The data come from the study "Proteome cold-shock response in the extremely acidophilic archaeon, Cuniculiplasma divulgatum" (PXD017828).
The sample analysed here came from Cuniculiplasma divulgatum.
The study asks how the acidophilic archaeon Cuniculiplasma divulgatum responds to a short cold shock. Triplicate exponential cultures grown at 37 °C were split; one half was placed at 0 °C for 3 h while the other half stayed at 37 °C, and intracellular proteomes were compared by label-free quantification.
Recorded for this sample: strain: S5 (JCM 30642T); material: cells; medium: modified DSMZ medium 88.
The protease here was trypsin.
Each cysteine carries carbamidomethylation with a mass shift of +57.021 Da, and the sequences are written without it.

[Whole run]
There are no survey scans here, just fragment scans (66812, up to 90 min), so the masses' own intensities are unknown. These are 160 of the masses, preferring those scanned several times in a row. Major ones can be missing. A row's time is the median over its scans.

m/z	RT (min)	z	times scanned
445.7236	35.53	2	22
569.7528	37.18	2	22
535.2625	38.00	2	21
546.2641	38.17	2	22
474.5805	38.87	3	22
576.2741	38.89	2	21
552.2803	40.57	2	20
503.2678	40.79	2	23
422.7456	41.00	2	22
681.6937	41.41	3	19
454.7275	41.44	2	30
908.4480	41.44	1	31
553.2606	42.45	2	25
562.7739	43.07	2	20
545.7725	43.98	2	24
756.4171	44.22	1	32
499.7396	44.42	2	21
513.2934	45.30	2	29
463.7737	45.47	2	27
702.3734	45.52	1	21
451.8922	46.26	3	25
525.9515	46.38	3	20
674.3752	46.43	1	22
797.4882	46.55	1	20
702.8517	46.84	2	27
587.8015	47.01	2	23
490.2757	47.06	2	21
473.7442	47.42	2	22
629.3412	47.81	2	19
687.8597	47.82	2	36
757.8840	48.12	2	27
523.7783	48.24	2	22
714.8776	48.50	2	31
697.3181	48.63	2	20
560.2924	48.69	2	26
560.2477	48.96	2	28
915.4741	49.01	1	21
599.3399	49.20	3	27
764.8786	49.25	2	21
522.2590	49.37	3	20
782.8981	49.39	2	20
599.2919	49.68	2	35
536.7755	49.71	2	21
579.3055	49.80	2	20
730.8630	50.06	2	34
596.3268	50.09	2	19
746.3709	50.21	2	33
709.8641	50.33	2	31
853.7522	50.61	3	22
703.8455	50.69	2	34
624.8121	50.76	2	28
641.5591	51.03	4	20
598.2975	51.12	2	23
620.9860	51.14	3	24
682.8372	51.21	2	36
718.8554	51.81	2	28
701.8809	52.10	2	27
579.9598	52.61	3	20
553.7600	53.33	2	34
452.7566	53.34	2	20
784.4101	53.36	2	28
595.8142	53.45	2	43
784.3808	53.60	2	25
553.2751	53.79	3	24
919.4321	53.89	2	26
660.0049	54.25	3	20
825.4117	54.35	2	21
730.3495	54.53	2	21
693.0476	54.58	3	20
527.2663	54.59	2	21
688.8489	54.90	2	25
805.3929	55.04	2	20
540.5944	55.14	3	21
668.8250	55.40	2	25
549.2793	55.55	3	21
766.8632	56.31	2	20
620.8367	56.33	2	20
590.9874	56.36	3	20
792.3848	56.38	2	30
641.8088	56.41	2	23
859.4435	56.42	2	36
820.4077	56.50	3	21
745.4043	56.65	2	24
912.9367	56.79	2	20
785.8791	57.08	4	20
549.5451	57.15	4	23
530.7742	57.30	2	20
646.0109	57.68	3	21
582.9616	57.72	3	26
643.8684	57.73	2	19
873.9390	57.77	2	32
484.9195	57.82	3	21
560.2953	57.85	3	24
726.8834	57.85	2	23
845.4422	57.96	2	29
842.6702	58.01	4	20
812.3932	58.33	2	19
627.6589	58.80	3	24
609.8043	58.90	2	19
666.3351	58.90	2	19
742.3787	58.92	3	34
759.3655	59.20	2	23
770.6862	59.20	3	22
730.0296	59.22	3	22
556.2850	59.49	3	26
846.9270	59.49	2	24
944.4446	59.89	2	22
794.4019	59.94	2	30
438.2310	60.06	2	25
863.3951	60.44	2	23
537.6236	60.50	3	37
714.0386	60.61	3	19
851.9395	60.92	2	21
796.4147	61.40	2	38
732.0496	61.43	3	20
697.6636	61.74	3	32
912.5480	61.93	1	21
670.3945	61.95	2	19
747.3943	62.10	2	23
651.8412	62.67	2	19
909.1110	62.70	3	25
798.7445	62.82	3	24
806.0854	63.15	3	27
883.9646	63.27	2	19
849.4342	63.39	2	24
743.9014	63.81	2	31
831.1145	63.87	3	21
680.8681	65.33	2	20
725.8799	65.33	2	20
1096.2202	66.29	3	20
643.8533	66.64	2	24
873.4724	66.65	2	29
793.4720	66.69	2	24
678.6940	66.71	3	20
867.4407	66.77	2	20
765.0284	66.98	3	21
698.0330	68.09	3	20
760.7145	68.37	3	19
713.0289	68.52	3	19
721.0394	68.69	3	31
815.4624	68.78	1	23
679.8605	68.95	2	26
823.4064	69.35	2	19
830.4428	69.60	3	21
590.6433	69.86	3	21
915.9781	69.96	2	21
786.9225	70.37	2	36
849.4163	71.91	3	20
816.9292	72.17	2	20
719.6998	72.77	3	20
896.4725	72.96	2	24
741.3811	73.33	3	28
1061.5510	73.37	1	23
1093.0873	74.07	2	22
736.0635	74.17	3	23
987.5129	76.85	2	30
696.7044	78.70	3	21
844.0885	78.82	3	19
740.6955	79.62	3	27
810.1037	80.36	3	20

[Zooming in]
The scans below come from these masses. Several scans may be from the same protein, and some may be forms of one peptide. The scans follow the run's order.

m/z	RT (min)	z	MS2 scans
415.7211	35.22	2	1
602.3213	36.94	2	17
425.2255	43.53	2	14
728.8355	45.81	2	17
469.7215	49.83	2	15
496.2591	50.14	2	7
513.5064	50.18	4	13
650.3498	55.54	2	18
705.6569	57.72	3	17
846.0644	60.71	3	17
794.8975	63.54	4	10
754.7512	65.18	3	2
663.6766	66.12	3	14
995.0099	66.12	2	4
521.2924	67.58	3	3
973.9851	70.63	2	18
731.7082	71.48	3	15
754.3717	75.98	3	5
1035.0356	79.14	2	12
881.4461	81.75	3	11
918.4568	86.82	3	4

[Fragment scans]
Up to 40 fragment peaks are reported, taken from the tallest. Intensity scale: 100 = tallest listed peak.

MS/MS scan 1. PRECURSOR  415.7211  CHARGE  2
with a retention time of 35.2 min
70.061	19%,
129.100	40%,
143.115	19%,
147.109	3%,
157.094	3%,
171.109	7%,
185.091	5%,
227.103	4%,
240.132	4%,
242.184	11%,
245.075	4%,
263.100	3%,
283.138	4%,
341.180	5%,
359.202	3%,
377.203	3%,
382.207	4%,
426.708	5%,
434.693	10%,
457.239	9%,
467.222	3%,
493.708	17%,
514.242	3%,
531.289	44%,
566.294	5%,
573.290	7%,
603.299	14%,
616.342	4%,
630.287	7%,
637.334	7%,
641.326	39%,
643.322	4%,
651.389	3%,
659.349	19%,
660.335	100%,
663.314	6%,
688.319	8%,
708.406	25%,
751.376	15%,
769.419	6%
Assignments: none
First choice: not identified

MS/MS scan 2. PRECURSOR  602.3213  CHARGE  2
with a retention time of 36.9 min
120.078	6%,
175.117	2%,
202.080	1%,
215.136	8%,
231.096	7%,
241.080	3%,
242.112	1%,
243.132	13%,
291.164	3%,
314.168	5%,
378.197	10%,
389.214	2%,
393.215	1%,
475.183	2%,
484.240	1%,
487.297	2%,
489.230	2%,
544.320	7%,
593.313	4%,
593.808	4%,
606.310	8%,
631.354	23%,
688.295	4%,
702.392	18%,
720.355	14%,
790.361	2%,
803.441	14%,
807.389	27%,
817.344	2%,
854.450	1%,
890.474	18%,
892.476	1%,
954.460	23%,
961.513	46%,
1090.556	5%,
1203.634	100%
Assignments:
m/z 175.117: y1 +R
m/z 487.297: y5
m/z 544.320: y6 +G
m/z 631.354: y7 +S
m/z 702.392: y8 +A
m/z 803.441: y9 +T
m/z 890.474: y10 +S
m/z 961.513: y11 +A
m/z 1090.556: y12 +E
m/z 243.132: b2 +IE
m/z 314.168: b3 +A
m/z 393.215: y9-18^2+
m/z 484.240: b5-18
m/z 215.136: a2
m/z 593.313: prec-18^2+
m/z 593.808: prec-17^2+
m/z 1203.634: prec
First choice: IEASTASGGAAIR
How sure: confident
Protein: Acetyl-CoA C-acyltransferase (CSP5_0229, A0A1N5SH88)

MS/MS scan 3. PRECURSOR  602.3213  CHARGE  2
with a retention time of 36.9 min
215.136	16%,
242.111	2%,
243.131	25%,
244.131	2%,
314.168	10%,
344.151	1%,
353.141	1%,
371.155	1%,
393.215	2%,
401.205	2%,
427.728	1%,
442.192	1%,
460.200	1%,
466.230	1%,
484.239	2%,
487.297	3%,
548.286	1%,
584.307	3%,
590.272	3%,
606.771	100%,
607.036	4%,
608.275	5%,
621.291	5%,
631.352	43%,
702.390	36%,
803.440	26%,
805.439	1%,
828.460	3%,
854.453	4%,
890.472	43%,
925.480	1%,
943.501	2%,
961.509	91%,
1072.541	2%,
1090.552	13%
The same precursor as scan 2 and at about the same time. The peaks in common include scan 2's b3, y5, y7, y8, y9, y10, y11 and y12.
Assignments:
m/z 487.297: y5
m/z 631.352: y7 +SG
m/z 702.390: y8 +A
m/z 803.440: y9 +T
m/z 890.472: y10 +S
m/z 961.509: y11 +A
m/z 1090.552: y12 +E
m/z 243.131: b2 +IE
m/z 314.168: b3 +A
m/z 401.205: b4 +S
m/z 393.215: y9-18^2+
m/z 943.501: y11-18
m/z 1072.541: y12-18
m/z 484.239: b5-18
m/z 215.136: a2
First choice: IEASTASGGAAIR
How sure: confident
Protein: Acetyl-CoA C-acyltransferase (CSP5_0229, A0A1N5SH88)

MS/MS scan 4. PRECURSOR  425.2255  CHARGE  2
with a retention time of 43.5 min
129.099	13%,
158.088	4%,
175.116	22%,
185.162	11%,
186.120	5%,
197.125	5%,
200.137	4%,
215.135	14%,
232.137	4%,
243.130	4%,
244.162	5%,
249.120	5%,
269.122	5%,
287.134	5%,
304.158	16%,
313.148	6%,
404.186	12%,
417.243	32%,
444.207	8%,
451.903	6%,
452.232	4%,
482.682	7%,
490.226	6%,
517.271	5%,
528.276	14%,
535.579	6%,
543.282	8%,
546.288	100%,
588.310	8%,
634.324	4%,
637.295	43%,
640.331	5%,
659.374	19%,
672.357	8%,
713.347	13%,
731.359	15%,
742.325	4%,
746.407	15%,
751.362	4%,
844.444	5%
Assignments:
m/z 175.116: y1 +R
m/z 304.158: y2 +E
m/z 490.226: y4 +GE
m/z 637.295: y5 +F
m/z 417.243: b4
m/z 546.288: b5 +E
m/z 158.088: y1-17
m/z 287.134: y2-17
m/z 528.276: b5-18
m/z 185.162: a2
First choice: LVFGEER
How sure: leaning
Protein: Uncharacterized protein (CPM_0580, A0A1N5TJ02), if the peptide is right

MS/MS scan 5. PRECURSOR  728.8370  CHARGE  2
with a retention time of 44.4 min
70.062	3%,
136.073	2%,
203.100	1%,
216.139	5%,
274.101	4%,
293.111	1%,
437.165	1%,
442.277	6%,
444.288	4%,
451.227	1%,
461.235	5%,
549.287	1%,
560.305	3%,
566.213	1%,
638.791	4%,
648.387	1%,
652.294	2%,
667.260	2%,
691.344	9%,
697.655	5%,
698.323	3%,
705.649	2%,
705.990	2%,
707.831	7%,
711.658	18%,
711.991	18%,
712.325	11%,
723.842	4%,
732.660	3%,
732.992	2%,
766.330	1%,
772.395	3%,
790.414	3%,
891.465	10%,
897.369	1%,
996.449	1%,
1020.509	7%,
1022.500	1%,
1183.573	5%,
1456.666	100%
Assignments:
m/z 461.235: y5
m/z 560.305: y6 +V
m/z 691.344: y7 +M
m/z 790.414: y8 +V
m/z 891.465: y9 +T
m/z 1020.509: y10 +E
m/z 1183.573: y11 +Y
m/z 274.101: b3 +SGE
m/z 437.165: b4 +Y
m/z 566.213: b5 +E
m/z 667.260: b6 +T
m/z 766.330: b7 +V
m/z 897.369: b8 +M
m/z 996.449: b9 +V
m/z 772.395: y8-18
m/z 1456.666: prec
m/z 136.073: Imm-Y
First choice: SGEYETVMVGGAEK
How sure: confident
Protein: Acetyl-CoA C-acyltransferase (CSP5_0229, A0A1N5SH88)

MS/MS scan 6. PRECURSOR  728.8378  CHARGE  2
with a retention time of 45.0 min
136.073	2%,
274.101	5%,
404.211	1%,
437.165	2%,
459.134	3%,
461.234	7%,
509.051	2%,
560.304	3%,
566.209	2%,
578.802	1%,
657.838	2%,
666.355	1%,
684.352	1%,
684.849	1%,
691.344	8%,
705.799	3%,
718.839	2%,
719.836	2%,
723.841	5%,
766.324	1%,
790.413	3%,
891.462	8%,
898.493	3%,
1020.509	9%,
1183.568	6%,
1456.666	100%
Same precursor as scan 5. Recurring here: scan 5's b7, y5, y6, y7, y8, y9, y10 and y11.
Assignments:
m/z 404.211: y4
m/z 461.234: y5 +G
m/z 560.304: y6 +V
m/z 691.344: y7 +M
m/z 790.413: y8 +V
m/z 891.462: y9 +T
m/z 1020.509: y10 +E
m/z 1183.568: y11 +Y
m/z 274.101: b3 +SGE
m/z 437.165: b4 +Y
m/z 566.209: b5 +E
m/z 766.324: b7 +TV
m/z 719.836: prec-18^2+
m/z 1456.666: prec
m/z 136.073: Imm-Y
First choice: SGEYETVMVGGAEK
How sure: confident
Protein: Acetyl-CoA C-acyltransferase (CSP5_0229, A0A1N5SH88)

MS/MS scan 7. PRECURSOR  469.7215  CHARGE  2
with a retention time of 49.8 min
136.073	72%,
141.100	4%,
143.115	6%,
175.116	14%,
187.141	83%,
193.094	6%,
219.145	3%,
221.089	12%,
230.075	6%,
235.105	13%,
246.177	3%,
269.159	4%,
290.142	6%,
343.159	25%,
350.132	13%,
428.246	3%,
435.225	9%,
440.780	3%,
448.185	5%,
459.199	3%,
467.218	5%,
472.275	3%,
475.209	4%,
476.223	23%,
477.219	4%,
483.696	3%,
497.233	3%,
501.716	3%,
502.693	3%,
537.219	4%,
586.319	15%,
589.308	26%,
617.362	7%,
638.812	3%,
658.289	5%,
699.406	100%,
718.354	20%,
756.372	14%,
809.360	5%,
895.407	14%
Assignments:
m/z 175.116: y1 +R
m/z 290.142: y2 +D
m/z 476.223: y3 +W
m/z 589.308: y4 +L
m/z 718.354: y5 +E
m/z 221.089: b2 +YG
m/z 350.132: b3 +E
m/z 459.199: y3-17
m/z 193.094: a2
m/z 136.073: Imm-Y
First choice: YGELWDR
How sure: confident
Protein: Acetyl-CoA C-acyltransferase (CSP5_0229, A0A1N5SH88)

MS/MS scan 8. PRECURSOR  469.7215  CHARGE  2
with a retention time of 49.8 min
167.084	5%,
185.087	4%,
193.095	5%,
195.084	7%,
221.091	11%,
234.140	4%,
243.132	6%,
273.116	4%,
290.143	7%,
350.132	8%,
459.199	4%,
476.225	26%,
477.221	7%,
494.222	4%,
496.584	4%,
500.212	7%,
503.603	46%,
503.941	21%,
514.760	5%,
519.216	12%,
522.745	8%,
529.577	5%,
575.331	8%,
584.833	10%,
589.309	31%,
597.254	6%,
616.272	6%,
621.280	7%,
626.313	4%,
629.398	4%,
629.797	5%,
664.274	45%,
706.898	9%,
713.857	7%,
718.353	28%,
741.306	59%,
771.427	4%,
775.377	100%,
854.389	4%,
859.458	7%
The same precursor as scan 7 and at about the same time. The peaks in common include that scan's b2, b3, y2, y3, y4 and y5.
Assignments:
m/z 290.143: y2 +DR
m/z 476.225: y3 +W
m/z 589.309: y4 +L
m/z 718.353: y5 +E
m/z 775.377: y6 +G
m/z 221.091: b2 +YG
m/z 350.132: b3 +E
m/z 273.116: y2-17
m/z 459.199: y3-17
m/z 193.095: a2
m/z 243.132: int. EL
First choice: YGELWDR
How sure: confident
Protein: Acetyl-CoA C-acyltransferase (CSP5_0229, A0A1N5SH88)

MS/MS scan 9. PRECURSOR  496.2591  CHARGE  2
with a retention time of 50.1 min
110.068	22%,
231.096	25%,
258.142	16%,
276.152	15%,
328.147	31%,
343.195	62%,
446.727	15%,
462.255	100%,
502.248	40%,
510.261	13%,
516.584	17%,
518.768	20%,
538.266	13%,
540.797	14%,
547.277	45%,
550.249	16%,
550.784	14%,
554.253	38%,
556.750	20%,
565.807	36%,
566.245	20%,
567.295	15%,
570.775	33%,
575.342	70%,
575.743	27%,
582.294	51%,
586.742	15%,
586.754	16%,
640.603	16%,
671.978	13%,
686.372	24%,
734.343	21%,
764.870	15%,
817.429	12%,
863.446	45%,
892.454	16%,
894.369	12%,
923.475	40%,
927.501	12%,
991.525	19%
Assignments: none
First choice: not identified

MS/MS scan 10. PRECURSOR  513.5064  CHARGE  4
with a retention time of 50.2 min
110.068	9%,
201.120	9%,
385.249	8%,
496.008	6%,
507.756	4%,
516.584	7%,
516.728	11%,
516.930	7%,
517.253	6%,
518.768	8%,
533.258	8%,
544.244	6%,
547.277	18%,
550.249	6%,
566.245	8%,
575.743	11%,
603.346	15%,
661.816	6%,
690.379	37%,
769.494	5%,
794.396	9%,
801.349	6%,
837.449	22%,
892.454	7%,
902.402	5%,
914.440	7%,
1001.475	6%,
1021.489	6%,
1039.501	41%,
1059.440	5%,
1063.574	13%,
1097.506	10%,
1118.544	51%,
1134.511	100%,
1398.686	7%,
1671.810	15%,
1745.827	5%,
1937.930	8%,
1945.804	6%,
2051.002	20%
Assignments: none
First choice: no confident match

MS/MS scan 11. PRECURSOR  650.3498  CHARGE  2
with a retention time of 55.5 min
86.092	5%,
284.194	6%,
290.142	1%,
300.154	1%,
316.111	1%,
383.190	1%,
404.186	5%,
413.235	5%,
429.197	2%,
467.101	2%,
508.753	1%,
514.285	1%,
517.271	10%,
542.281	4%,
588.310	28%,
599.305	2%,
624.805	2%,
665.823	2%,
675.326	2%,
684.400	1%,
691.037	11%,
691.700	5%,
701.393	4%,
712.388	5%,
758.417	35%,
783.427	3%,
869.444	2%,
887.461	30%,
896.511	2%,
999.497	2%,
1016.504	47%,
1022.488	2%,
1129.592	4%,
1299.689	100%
Assignments:
m/z 290.142: y2 +DR
m/z 404.186: y3 +N
m/z 517.271: y4 +L
m/z 588.310: y5 +A
m/z 701.393: y6 +I
m/z 758.417: y7 +G
m/z 887.461: y8 +E
m/z 1016.504: y9 +E
m/z 508.753: y9^2+
m/z 1129.592: y10 +I
m/z 284.194: b3 +GLI
m/z 413.235: b4 +E
m/z 542.281: b5 +E
m/z 599.305: b6 +G
m/z 712.388: b7 +I
m/z 783.427: b8 +A
m/z 896.511: b9 +L
m/z 869.444: y8-18
m/z 514.285: a5
m/z 1299.689: prec
m/z 300.154: int. EGI
m/z 429.197: int. IEEG
First choice: GLIEEGIALNDR
How sure: confident
Protein: Acetyl-CoA C-acyltransferase (CSP5_0229, A0A1N5SH88)

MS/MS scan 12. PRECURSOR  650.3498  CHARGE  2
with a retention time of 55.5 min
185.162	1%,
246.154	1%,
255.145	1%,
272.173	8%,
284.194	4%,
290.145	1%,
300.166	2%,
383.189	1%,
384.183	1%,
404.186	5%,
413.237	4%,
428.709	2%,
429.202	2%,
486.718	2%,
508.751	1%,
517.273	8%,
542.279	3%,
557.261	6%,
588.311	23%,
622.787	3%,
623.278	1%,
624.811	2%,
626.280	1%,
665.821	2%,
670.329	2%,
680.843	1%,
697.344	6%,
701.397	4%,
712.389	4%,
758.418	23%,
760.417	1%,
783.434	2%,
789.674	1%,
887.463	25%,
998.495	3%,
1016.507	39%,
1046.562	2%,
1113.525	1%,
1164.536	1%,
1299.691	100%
Same precursor as scan 11 and at about the same time. Shared peaks include that scan's y3, y4, y5, y6, y7, y8, y9 and y9^2+.
Assignments:
m/z 290.145: y2 +DR
m/z 404.186: y3 +N
m/z 517.273: y4 +L
m/z 588.311: y5 +A
m/z 701.397: y6 +I
m/z 758.418: y7 +G
m/z 887.463: y8 +E
m/z 1016.507: y9 +E
m/z 508.751: y9^2+
m/z 284.194: b3 +GLI
m/z 413.237: b4 +E
m/z 542.279: b5 +E
m/z 712.389: b7 +GI
m/z 783.434: b8 +A
m/z 998.495: y9-18
m/z 1299.691: prec
First choice: GLIEEGIALNDR
How sure: confident
Protein: Acetyl-CoA C-acyltransferase (CSP5_0229, A0A1N5SH88)

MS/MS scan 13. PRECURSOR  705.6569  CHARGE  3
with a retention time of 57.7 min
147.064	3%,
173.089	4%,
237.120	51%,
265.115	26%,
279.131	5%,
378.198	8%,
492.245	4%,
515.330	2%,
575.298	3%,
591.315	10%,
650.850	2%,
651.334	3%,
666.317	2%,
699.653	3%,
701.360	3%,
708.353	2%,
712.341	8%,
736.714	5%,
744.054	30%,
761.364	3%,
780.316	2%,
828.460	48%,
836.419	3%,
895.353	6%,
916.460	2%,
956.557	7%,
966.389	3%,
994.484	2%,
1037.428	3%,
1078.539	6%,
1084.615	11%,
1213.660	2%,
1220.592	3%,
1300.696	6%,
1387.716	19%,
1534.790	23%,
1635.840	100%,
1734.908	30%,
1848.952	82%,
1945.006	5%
Assignments:
m/z 780.316: y6
m/z 895.353: y7 +D
m/z 966.389: y8 +A
m/z 1037.428: y9 +A
m/z 836.419: b7
m/z 1078.539: b9 +LE
m/z 575.298: b10^2+ +A
m/z 699.653: prec-18^3+
First choice: ILHDLDELEAADTEEMDR
How sure: fairly confident
Protein: Uncharacterized protein (CPM_0580, A0A1N5TJ02)

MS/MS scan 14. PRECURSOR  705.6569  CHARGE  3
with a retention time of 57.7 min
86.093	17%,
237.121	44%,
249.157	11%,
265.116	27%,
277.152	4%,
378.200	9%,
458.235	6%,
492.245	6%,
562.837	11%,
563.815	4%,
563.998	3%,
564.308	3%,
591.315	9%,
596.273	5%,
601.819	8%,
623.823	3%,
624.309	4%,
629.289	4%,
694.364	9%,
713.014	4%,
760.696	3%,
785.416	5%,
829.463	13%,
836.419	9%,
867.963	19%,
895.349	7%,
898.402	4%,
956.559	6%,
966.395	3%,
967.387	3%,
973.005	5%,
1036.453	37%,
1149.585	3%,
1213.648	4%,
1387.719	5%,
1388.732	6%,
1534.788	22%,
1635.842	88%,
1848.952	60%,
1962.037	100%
The same precursor as scan 13 and at about the same time. Shared peaks include scan 13's b7, y7 and y8.
Assignments:
m/z 895.349: y7
m/z 966.395: y8 +A
m/z 836.419: b7
m/z 1149.585: b10 +LEA
First choice: ILHDLDELEAADTEEMDR
How sure: tentative
Protein: Uncharacterized protein (CPM_0580, A0A1N5TJ02), if the peptide is right

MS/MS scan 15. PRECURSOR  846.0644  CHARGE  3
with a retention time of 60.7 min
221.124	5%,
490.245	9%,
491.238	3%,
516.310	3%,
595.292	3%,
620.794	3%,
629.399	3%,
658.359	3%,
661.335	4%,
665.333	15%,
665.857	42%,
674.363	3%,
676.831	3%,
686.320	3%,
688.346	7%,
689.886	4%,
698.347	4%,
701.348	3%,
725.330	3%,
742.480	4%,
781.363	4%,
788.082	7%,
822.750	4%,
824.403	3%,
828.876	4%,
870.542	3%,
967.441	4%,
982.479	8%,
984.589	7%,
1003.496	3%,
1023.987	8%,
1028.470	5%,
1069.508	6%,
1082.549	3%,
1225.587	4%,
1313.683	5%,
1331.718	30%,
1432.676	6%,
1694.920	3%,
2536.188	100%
Assignments:
m/z 490.245: y4
m/z 982.479: y8
m/z 1069.508: y9 +S
m/z 1225.587: y11 +GV
m/z 595.292: b5
m/z 620.794: b11^2+
m/z 967.441: b18^2+
m/z 1023.987: b19^2+ +I
m/z 491.238: b4-17
First choice: QEHLSALMSDQAGVSSEYIPSMR
How sure: fairly confident
Protein: Acetyl-CoA C-acyltransferase (CSP5_0229, A0A1N5SH88)

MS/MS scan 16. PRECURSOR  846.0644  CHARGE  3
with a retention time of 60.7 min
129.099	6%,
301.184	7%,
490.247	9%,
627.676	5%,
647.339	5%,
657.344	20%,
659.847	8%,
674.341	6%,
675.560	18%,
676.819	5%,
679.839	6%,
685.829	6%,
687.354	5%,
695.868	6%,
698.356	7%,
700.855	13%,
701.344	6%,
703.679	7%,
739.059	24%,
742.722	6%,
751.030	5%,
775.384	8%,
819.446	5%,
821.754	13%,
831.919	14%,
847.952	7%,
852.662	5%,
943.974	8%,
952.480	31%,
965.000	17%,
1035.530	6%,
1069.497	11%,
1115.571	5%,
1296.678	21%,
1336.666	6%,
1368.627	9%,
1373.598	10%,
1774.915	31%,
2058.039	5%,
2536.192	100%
Assignments:
m/z 490.247: y4
m/z 1069.497: y9
m/z 1368.627: b13
m/z 2536.192: prec
First choice: QEHLSALMSDQAGVSSEYIPSMR
How sure: tentative
Protein: Acetyl-CoA C-acyltransferase (CSP5_0229, A0A1N5SH88), if the peptide is right

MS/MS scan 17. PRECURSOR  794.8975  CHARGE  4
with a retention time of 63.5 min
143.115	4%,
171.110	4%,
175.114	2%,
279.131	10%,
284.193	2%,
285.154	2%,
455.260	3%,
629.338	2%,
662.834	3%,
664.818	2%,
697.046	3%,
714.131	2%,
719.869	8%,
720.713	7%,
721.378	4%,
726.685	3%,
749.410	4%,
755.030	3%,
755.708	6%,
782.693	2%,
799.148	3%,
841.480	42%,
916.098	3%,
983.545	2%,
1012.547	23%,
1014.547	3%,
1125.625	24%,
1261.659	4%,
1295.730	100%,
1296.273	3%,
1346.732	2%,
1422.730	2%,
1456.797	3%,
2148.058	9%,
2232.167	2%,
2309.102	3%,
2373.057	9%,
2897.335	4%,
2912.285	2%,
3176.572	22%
Assignments: none
First choice: no confident match

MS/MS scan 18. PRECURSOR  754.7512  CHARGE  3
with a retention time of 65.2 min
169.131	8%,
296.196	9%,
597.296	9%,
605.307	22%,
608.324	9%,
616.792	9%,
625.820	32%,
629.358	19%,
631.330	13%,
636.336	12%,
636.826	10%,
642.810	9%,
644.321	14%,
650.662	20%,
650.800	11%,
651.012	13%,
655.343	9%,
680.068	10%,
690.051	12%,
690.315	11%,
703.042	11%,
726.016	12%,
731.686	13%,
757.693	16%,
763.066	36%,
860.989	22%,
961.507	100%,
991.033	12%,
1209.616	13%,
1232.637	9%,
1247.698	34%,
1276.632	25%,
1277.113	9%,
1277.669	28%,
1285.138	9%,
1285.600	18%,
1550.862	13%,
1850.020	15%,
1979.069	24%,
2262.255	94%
Relative to scan 11, the neutral mass is about 962.55 Da heavier. Moved by the same mass: scan 11's y5 to 1550.862 (y15 here), y8 to 1850.020 (y18 here), y9 to 1979.069 (y19 here).
Assignments:
m/z 1550.862: y15
m/z 860.989: y17^2+ +GI
m/z 1850.020: y18 +E
m/z 1979.069: y19 +E
m/z 655.343: y7-17
m/z 2262.255: prec
First choice: GLIEEGIALNDRLPVNPSGGLK
How sure: tentative
Protein: Acetyl-CoA C-acyltransferase (CSP5_0229, A0A1N5SH88), if the peptide is right

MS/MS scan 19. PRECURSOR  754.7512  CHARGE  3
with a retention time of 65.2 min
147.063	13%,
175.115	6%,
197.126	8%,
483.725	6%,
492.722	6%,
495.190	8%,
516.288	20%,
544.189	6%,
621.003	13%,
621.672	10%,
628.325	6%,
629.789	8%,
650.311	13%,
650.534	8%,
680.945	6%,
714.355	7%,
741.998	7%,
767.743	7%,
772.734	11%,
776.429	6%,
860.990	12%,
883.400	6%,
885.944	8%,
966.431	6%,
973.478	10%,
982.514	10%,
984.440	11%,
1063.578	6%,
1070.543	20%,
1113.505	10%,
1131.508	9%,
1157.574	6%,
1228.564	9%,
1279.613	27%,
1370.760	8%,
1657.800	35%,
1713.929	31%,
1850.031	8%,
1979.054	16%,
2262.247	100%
Assignments:
m/z 860.990: y17^2+
m/z 1850.031: y18 +E
m/z 1979.054: y19 +E
m/z 2262.247: prec
First choice: GLIEEGIALNDRLPVNPSGGLK
How sure: tentative
Protein: Acetyl-CoA C-acyltransferase (CSP5_0229, A0A1N5SH88), if the peptide is right

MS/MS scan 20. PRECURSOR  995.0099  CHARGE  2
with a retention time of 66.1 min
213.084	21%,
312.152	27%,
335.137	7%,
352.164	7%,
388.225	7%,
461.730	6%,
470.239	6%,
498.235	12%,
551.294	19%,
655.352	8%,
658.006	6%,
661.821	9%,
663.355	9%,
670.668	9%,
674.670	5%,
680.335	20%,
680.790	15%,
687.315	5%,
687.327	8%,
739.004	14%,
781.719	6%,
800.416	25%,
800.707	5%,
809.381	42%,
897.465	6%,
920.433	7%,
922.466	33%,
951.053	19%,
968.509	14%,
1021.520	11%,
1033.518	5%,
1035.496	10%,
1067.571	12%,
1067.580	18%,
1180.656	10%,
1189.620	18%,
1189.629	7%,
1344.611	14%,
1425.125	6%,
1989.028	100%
Assignments:
m/z 388.225: y3 +VNR
m/z 551.294: y4 +Y
m/z 680.335: y5 +E
m/z 809.381: y6 +E
m/z 922.466: y7 +L
m/z 1021.520: y8 +V
m/z 1189.620: y10 +PA
m/z 687.327: b6
m/z 800.416: b7 +I
m/z 897.465: b8 +P
m/z 968.509: b9 +A
m/z 1067.571: b10 +V
m/z 1180.656: b11 +L
m/z 655.352: b12^2+ +E
m/z 1989.028: prec
First choice: SKNEVEIPAVLEEYVNR
How sure: fairly confident
Protein: Cob(I)alamin adenosyltransferase (CPM_1878, A0A1N5WQC8)

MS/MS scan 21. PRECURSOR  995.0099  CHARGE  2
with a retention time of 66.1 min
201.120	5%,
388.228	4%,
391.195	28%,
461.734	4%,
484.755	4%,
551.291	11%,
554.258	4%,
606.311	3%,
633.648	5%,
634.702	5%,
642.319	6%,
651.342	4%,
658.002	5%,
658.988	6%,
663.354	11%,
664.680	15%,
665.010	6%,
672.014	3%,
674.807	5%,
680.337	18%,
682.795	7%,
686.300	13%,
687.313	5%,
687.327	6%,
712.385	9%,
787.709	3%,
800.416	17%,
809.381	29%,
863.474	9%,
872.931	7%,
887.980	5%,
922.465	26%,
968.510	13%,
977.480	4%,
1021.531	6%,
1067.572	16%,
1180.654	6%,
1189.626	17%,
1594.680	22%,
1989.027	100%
Same precursor as scan 20 and at about the same time. The peaks in common include that scan's b11, y3, y4, y5, y6, y7, y8 and y10.
Assignments:
m/z 388.228: y3 +VNR
m/z 551.291: y4 +Y
m/z 680.337: y5 +E
m/z 809.381: y6 +E
m/z 922.465: y7 +L
m/z 1021.531: y8 +V
m/z 1189.626: y10 +PA
m/z 687.327: b6
m/z 800.416: b7 +I
m/z 968.510: b9 +PA
m/z 484.755: b9^2+
m/z 1067.572: b10 +V
m/z 1180.654: b11 +L
m/z 1989.027: prec
First choice: SKNEVEIPAVLEEYVNR
How sure: fairly confident
Protein: Cob(I)alamin adenosyltransferase (CPM_1878, A0A1N5WQC8)

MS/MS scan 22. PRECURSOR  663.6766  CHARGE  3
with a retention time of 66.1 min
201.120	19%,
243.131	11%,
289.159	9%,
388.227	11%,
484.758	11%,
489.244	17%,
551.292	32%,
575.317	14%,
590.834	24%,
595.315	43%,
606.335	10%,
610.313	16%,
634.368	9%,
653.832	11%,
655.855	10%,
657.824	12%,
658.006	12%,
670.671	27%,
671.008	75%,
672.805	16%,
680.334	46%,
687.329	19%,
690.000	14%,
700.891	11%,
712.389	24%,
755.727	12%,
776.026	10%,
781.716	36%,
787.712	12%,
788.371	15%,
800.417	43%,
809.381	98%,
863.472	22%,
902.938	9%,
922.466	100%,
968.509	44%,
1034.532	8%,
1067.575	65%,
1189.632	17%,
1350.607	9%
Same neutral mass as scan 20, at another charge and at about the same time. Shared peaks include scan 20's b9, b10, y3, y4, y5, y6, y7 and y10.
Assignments:
m/z 289.159: y2 +NR
m/z 388.227: y3 +V
m/z 551.292: y4 +Y
m/z 680.334: y5 +E
m/z 809.381: y6 +E
m/z 922.466: y7 +L
m/z 1189.632: y10 +PAV
m/z 595.315: y10^2+
m/z 687.329: b6
m/z 800.417: b7 +I
m/z 968.509: b9 +PA
m/z 484.758: b9^2+
m/z 1067.575: b10 +V
m/z 590.834: b11^2+ +L
m/z 658.006: prec-17^3+
First choice: SKNEVEIPAVLEEYVNR
How sure: confident
Protein: Cob(I)alamin adenosyltransferase (CPM_1878, A0A1N5WQC8)

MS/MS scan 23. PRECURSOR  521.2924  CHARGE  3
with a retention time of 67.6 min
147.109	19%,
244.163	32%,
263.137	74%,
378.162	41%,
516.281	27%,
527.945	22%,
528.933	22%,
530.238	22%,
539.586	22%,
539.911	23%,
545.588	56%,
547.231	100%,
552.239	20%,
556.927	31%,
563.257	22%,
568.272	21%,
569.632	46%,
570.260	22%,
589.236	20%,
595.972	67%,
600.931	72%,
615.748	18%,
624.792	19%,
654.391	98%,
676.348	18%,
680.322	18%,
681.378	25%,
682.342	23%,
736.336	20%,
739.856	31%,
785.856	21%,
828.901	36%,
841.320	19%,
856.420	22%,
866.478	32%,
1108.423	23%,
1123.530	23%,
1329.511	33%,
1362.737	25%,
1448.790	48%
Assignments:
m/z 681.378: y12^2+
m/z 1448.790: y13 +S
First choice: LSSVLFFHALVSNK
How sure: tentative
Other candidates: IKDEIERLSSMLK - doubtful
The evidence is split between these peptides.
Protein: Cob(I)alamin adenosyltransferase (CPM_1878, A0A1N5WQC8), if the peptide is right

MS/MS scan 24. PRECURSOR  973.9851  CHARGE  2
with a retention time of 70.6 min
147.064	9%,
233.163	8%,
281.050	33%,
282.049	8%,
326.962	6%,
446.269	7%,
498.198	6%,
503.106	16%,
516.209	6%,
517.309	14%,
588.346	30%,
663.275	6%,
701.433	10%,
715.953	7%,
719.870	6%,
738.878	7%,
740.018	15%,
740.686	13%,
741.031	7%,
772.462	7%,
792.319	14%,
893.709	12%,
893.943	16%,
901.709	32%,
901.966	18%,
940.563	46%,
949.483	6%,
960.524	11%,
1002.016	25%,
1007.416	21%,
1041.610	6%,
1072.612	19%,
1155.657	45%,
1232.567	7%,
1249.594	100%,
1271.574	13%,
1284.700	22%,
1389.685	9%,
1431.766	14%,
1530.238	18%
Assignments:
m/z 446.269: y4
m/z 517.309: y5 +A
m/z 588.346: y6 +A
m/z 701.433: y7 +L
m/z 772.462: y8 +A
m/z 940.563: y10 +PA
m/z 1041.610: y11 +T
m/z 1155.657: y13 +GG
m/z 1284.700: y14 +E
m/z 1431.766: y15 +F
m/z 516.209: b4
m/z 663.275: b5 +F
m/z 792.319: b6 +E
m/z 1007.416: b9 +GGT
m/z 498.198: b4-18
First choice: EWEAFEGGTPAALAALSAR
How sure: confident
Protein: Acetyl-CoA C-acyltransferase (CSP5_0229, A0A1N5SH88)

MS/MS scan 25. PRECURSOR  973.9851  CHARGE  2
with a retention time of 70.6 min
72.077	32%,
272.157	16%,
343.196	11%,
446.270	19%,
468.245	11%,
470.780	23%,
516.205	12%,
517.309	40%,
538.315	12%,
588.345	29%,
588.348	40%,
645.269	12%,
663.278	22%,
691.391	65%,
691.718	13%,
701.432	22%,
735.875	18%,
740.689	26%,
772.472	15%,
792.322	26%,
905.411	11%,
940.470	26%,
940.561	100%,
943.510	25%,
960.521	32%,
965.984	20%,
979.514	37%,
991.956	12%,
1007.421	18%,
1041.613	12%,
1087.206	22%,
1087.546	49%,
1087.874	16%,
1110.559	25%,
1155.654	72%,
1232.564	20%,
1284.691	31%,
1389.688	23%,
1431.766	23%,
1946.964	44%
Same precursor as scan 24 and at about the same time. Recurring here: scan 24's y6, y7, y8, y10, y11, y13, y14 and y15.
Assignments:
m/z 446.270: y4
m/z 517.309: y5 +A
m/z 588.345: y6 +A
m/z 701.432: y7 +L
m/z 772.472: y8 +A
m/z 940.561: y10 +PA
m/z 470.780: y10^2+
m/z 1041.613: y11 +T
m/z 1155.654: y13 +GG
m/z 1284.691: y14 +E
m/z 1431.766: y15 +F
m/z 516.205: b4
m/z 663.278: b5 +F
m/z 792.322: b6 +E
m/z 1007.421: b9 +GGT
m/z 645.269: b5-18
m/z 1946.964: prec
m/z 343.196: int. AALS
First choice: EWEAFEGGTPAALAALSAR
How sure: confident
Protein: Acetyl-CoA C-acyltransferase (CSP5_0229, A0A1N5SH88)

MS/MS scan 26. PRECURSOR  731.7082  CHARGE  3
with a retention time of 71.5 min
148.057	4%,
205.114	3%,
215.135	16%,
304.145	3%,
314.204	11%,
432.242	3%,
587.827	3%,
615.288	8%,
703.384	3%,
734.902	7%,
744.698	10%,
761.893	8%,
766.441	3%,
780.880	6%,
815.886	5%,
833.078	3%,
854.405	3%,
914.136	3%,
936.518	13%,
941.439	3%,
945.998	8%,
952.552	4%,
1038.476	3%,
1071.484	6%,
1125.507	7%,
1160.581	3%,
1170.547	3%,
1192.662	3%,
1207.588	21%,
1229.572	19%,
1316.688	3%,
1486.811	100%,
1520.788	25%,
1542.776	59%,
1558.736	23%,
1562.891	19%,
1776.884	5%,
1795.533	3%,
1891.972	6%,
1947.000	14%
Assignments:
m/z 304.145: y3 +GVE
m/z 766.441: y7
m/z 952.552: y9 +SV
m/z 1071.484: b11
m/z 1170.547: b12 +V
m/z 1776.884: b18
m/z 1947.000: b20 +LG
First choice: TAMIHNMAGSGVASVVHILGVE
How sure: fairly confident
Protein: Acetyl-CoA C-acyltransferase (CSP5_0229, A0A1N5SH88)

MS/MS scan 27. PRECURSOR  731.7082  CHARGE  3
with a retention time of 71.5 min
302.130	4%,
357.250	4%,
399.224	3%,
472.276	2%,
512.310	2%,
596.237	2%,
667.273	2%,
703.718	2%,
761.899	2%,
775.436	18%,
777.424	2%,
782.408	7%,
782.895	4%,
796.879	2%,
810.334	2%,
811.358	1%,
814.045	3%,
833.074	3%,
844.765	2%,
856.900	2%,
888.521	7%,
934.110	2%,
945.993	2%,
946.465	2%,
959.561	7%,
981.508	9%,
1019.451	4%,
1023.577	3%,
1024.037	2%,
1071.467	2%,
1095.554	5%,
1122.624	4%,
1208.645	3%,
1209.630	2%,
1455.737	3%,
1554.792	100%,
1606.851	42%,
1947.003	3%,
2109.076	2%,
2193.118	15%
Assignments:
m/z 1023.577: y10
m/z 1071.467: b11
m/z 1947.003: b20
m/z 399.224: y4-18
m/z 512.310: y5-18
m/z 2193.118: prec
First choice: TAMIHNMAGSGVASVVHILGVE
How sure: tentative
Protein: Acetyl-CoA C-acyltransferase (CSP5_0229, A0A1N5SH88), if the peptide is right

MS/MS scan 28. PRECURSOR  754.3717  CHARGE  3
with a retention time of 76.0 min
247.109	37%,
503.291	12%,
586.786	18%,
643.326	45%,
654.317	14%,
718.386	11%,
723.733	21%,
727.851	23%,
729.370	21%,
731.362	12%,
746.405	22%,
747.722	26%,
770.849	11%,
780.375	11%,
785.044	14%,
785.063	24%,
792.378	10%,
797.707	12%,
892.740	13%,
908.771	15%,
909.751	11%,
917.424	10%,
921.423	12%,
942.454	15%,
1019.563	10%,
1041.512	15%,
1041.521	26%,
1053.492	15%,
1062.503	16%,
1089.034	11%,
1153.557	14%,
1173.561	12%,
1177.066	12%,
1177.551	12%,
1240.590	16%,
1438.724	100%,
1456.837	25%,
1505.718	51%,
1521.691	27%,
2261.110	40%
Assignments: none
First choice: no peptide assigned

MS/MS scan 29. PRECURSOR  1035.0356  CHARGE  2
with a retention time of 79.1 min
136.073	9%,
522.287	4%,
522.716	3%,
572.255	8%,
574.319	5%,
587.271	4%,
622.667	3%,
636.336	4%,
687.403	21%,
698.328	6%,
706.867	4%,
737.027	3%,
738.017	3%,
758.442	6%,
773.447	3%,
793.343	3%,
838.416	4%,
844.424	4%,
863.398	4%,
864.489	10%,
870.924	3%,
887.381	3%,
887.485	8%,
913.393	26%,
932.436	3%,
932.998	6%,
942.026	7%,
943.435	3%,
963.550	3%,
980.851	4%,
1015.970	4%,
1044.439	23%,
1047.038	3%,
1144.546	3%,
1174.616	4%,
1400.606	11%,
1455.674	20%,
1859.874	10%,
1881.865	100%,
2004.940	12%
Assignments:
m/z 864.489: y7
m/z 963.550: y8 +V
m/z 932.998: y18^2+
m/z 136.073: Imm-Y
First choice: GFPYGATGVGQAVEAYLQLK
How sure: tentative
Protein: Acetyl-CoA C-acyltransferase (CSP5_0229, A0A1N5SH88), if the peptide is right

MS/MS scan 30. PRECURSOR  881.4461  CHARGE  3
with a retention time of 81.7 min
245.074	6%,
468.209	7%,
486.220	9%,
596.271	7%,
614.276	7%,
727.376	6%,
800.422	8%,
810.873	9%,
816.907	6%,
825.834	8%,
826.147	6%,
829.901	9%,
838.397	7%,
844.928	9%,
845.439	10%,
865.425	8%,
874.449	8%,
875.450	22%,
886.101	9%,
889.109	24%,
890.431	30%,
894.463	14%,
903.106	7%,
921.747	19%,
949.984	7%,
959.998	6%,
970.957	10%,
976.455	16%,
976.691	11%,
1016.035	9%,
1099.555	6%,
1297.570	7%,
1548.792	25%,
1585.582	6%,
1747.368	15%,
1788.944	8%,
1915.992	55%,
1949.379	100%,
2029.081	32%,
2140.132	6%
Assignments:
m/z 1099.555: y10
m/z 844.928: y15^2+
m/z 894.463: y16^2+ +V
m/z 1915.992: y17 +Q
m/z 2029.081: y18 +I
m/z 245.074: b2 +ED
m/z 486.220: b4 +LQ
m/z 614.276: b5 +Q
m/z 727.376: b6 +I
m/z 949.984: y17-17^2+
m/z 2140.132: y19-17
m/z 468.209: b4-18
m/z 596.271: b5-18
m/z 838.397: b7-17
m/z 875.450: prec-18^3+
First choice: EDLQQIQVDLFTLGEHITTQGTR
How sure: fairly confident
Protein: Cob(I)alamin adenosyltransferase (CPM_1878, A0A1N5WQC8)

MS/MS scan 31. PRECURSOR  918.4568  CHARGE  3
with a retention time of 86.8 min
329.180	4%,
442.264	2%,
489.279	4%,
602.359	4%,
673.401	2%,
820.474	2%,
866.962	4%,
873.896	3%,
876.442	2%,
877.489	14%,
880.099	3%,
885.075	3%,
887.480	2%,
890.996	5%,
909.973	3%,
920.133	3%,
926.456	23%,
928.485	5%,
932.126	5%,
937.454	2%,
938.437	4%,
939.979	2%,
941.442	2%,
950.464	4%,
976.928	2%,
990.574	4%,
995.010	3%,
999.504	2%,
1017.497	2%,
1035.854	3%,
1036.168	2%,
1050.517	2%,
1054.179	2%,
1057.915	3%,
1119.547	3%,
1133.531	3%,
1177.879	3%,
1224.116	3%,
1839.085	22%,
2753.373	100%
Assignments:
m/z 489.279: y4
m/z 602.359: y5 +L
m/z 673.401: y6 +A
m/z 820.474: y7 +F
m/z 877.489: y8 +G
m/z 990.574: y9 +I
m/z 329.180: b4
m/z 442.264: b5 +I
m/z 2753.373: prec
First choice: GSAIIDTEGDIDEVNSFIGFALVNTR
How sure: fairly confident
Protein: Cob(I)alamin adenosyltransferase (CPM_1878, A0A1N5WQC8)

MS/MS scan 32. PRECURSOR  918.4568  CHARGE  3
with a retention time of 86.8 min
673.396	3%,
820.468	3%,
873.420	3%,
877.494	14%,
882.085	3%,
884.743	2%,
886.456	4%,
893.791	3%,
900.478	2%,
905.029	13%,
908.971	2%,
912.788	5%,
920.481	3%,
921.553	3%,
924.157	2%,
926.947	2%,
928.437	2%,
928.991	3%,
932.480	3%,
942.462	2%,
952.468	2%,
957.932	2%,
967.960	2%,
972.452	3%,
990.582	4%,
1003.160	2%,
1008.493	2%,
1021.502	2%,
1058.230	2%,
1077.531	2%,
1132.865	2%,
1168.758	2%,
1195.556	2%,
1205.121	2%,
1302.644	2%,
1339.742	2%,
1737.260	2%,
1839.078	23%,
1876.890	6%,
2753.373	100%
The same precursor as scan 31 and at about the same time. Recurring here: scan 31's y6, y7, y8 and y9.
Assignments:
m/z 673.396: y6
m/z 820.468: y7 +F
m/z 877.494: y8 +G
m/z 990.582: y9 +I
m/z 1876.890: b18
m/z 912.788: prec-17^3+
m/z 2753.373: prec
First choice: GSAIIDTEGDIDEVNSFIGFALVNTR
How sure: tentative
Protein: Cob(I)alamin adenosyltransferase (CPM_1878, A0A1N5WQC8), if the peptide is right

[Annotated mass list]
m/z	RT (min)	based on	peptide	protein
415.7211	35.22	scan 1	not assigned	-
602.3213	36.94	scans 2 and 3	IEASTASGGAAIR	Acetyl-CoA C-acyltransferase (A0A1N5SH88)
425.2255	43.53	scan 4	LVFGEER (uncertain)	Uncharacterized protein (A0A1N5TJ02), if the peptide is right
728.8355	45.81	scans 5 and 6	SGEYETVMVGGAEK	Acetyl-CoA C-acyltransferase (A0A1N5SH88)
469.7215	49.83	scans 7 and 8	YGELWDR	Acetyl-CoA C-acyltransferase (A0A1N5SH88)
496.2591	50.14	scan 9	not assigned	-
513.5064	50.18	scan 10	not assigned	-
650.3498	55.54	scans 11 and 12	GLIEEGIALNDR	Acetyl-CoA C-acyltransferase (A0A1N5SH88)
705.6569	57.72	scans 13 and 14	ILHDLDELEAADTEEMDR	Uncharacterized protein (A0A1N5TJ02)
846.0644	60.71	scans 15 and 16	QEHLSALMSDQAGVSSEYIPSMR	Acetyl-CoA C-acyltransferase (A0A1N5SH88)
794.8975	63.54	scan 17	not assigned	-
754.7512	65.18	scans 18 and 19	GLIEEGIALNDRLPVNPSGGLK (uncertain)	Acetyl-CoA C-acyltransferase (A0A1N5SH88), if the peptide is right
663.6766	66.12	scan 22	SKNEVEIPAVLEEYVNR	Cob(I)alamin adenosyltransferase (A0A1N5WQC8)
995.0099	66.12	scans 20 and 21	SKNEVEIPAVLEEYVNR	Cob(I)alamin adenosyltransferase (A0A1N5WQC8)
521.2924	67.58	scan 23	LSSVLFFHALVSNK (only a guess)	Cob(I)alamin adenosyltransferase (A0A1N5WQC8), if the peptide is right
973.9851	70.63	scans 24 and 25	EWEAFEGGTPAALAALSAR	Acetyl-CoA C-acyltransferase (A0A1N5SH88)
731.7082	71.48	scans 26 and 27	TAMIHNMAGSGVASVVHILGVE	Acetyl-CoA C-acyltransferase (A0A1N5SH88)
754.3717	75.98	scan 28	not assigned	-
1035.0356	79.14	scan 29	GFPYGATGVGQAVEAYLQLK (uncertain)	Acetyl-CoA C-acyltransferase (A0A1N5SH88), if the peptide is right
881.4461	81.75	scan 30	EDLQQIQVDLFTLGEHITTQGTR	Cob(I)alamin adenosyltransferase (A0A1N5WQC8)
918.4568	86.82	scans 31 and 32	GSAIIDTEGDIDEVNSFIGFALVNTR	Cob(I)alamin adenosyltransferase (A0A1N5WQC8)

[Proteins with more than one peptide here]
- Scans 2, 3, 5, 6, 7, 8, 11, 12, 15, 24, 25 and 26: 7 peptides of Acetyl-CoA C-acyltransferase (CSP5_0229, A0A1N5SH88). These scans cover residues 15-21, 61-96, 104-117, 137-155, 311-322 and 367-388 of its 388 residues. Scans 16, 18, 19, 27 and 29 may belong here too.
- Scans 20, 21, 22, 30 and 31: 3 peptides of Cob(I)alamin adenosyltransferase (CPM_1878, A0A1N5WQC8). These scans cover residues 22-47, 53-75 and 132-148 of its 177 residues. Scans 23 and 32 may belong here too.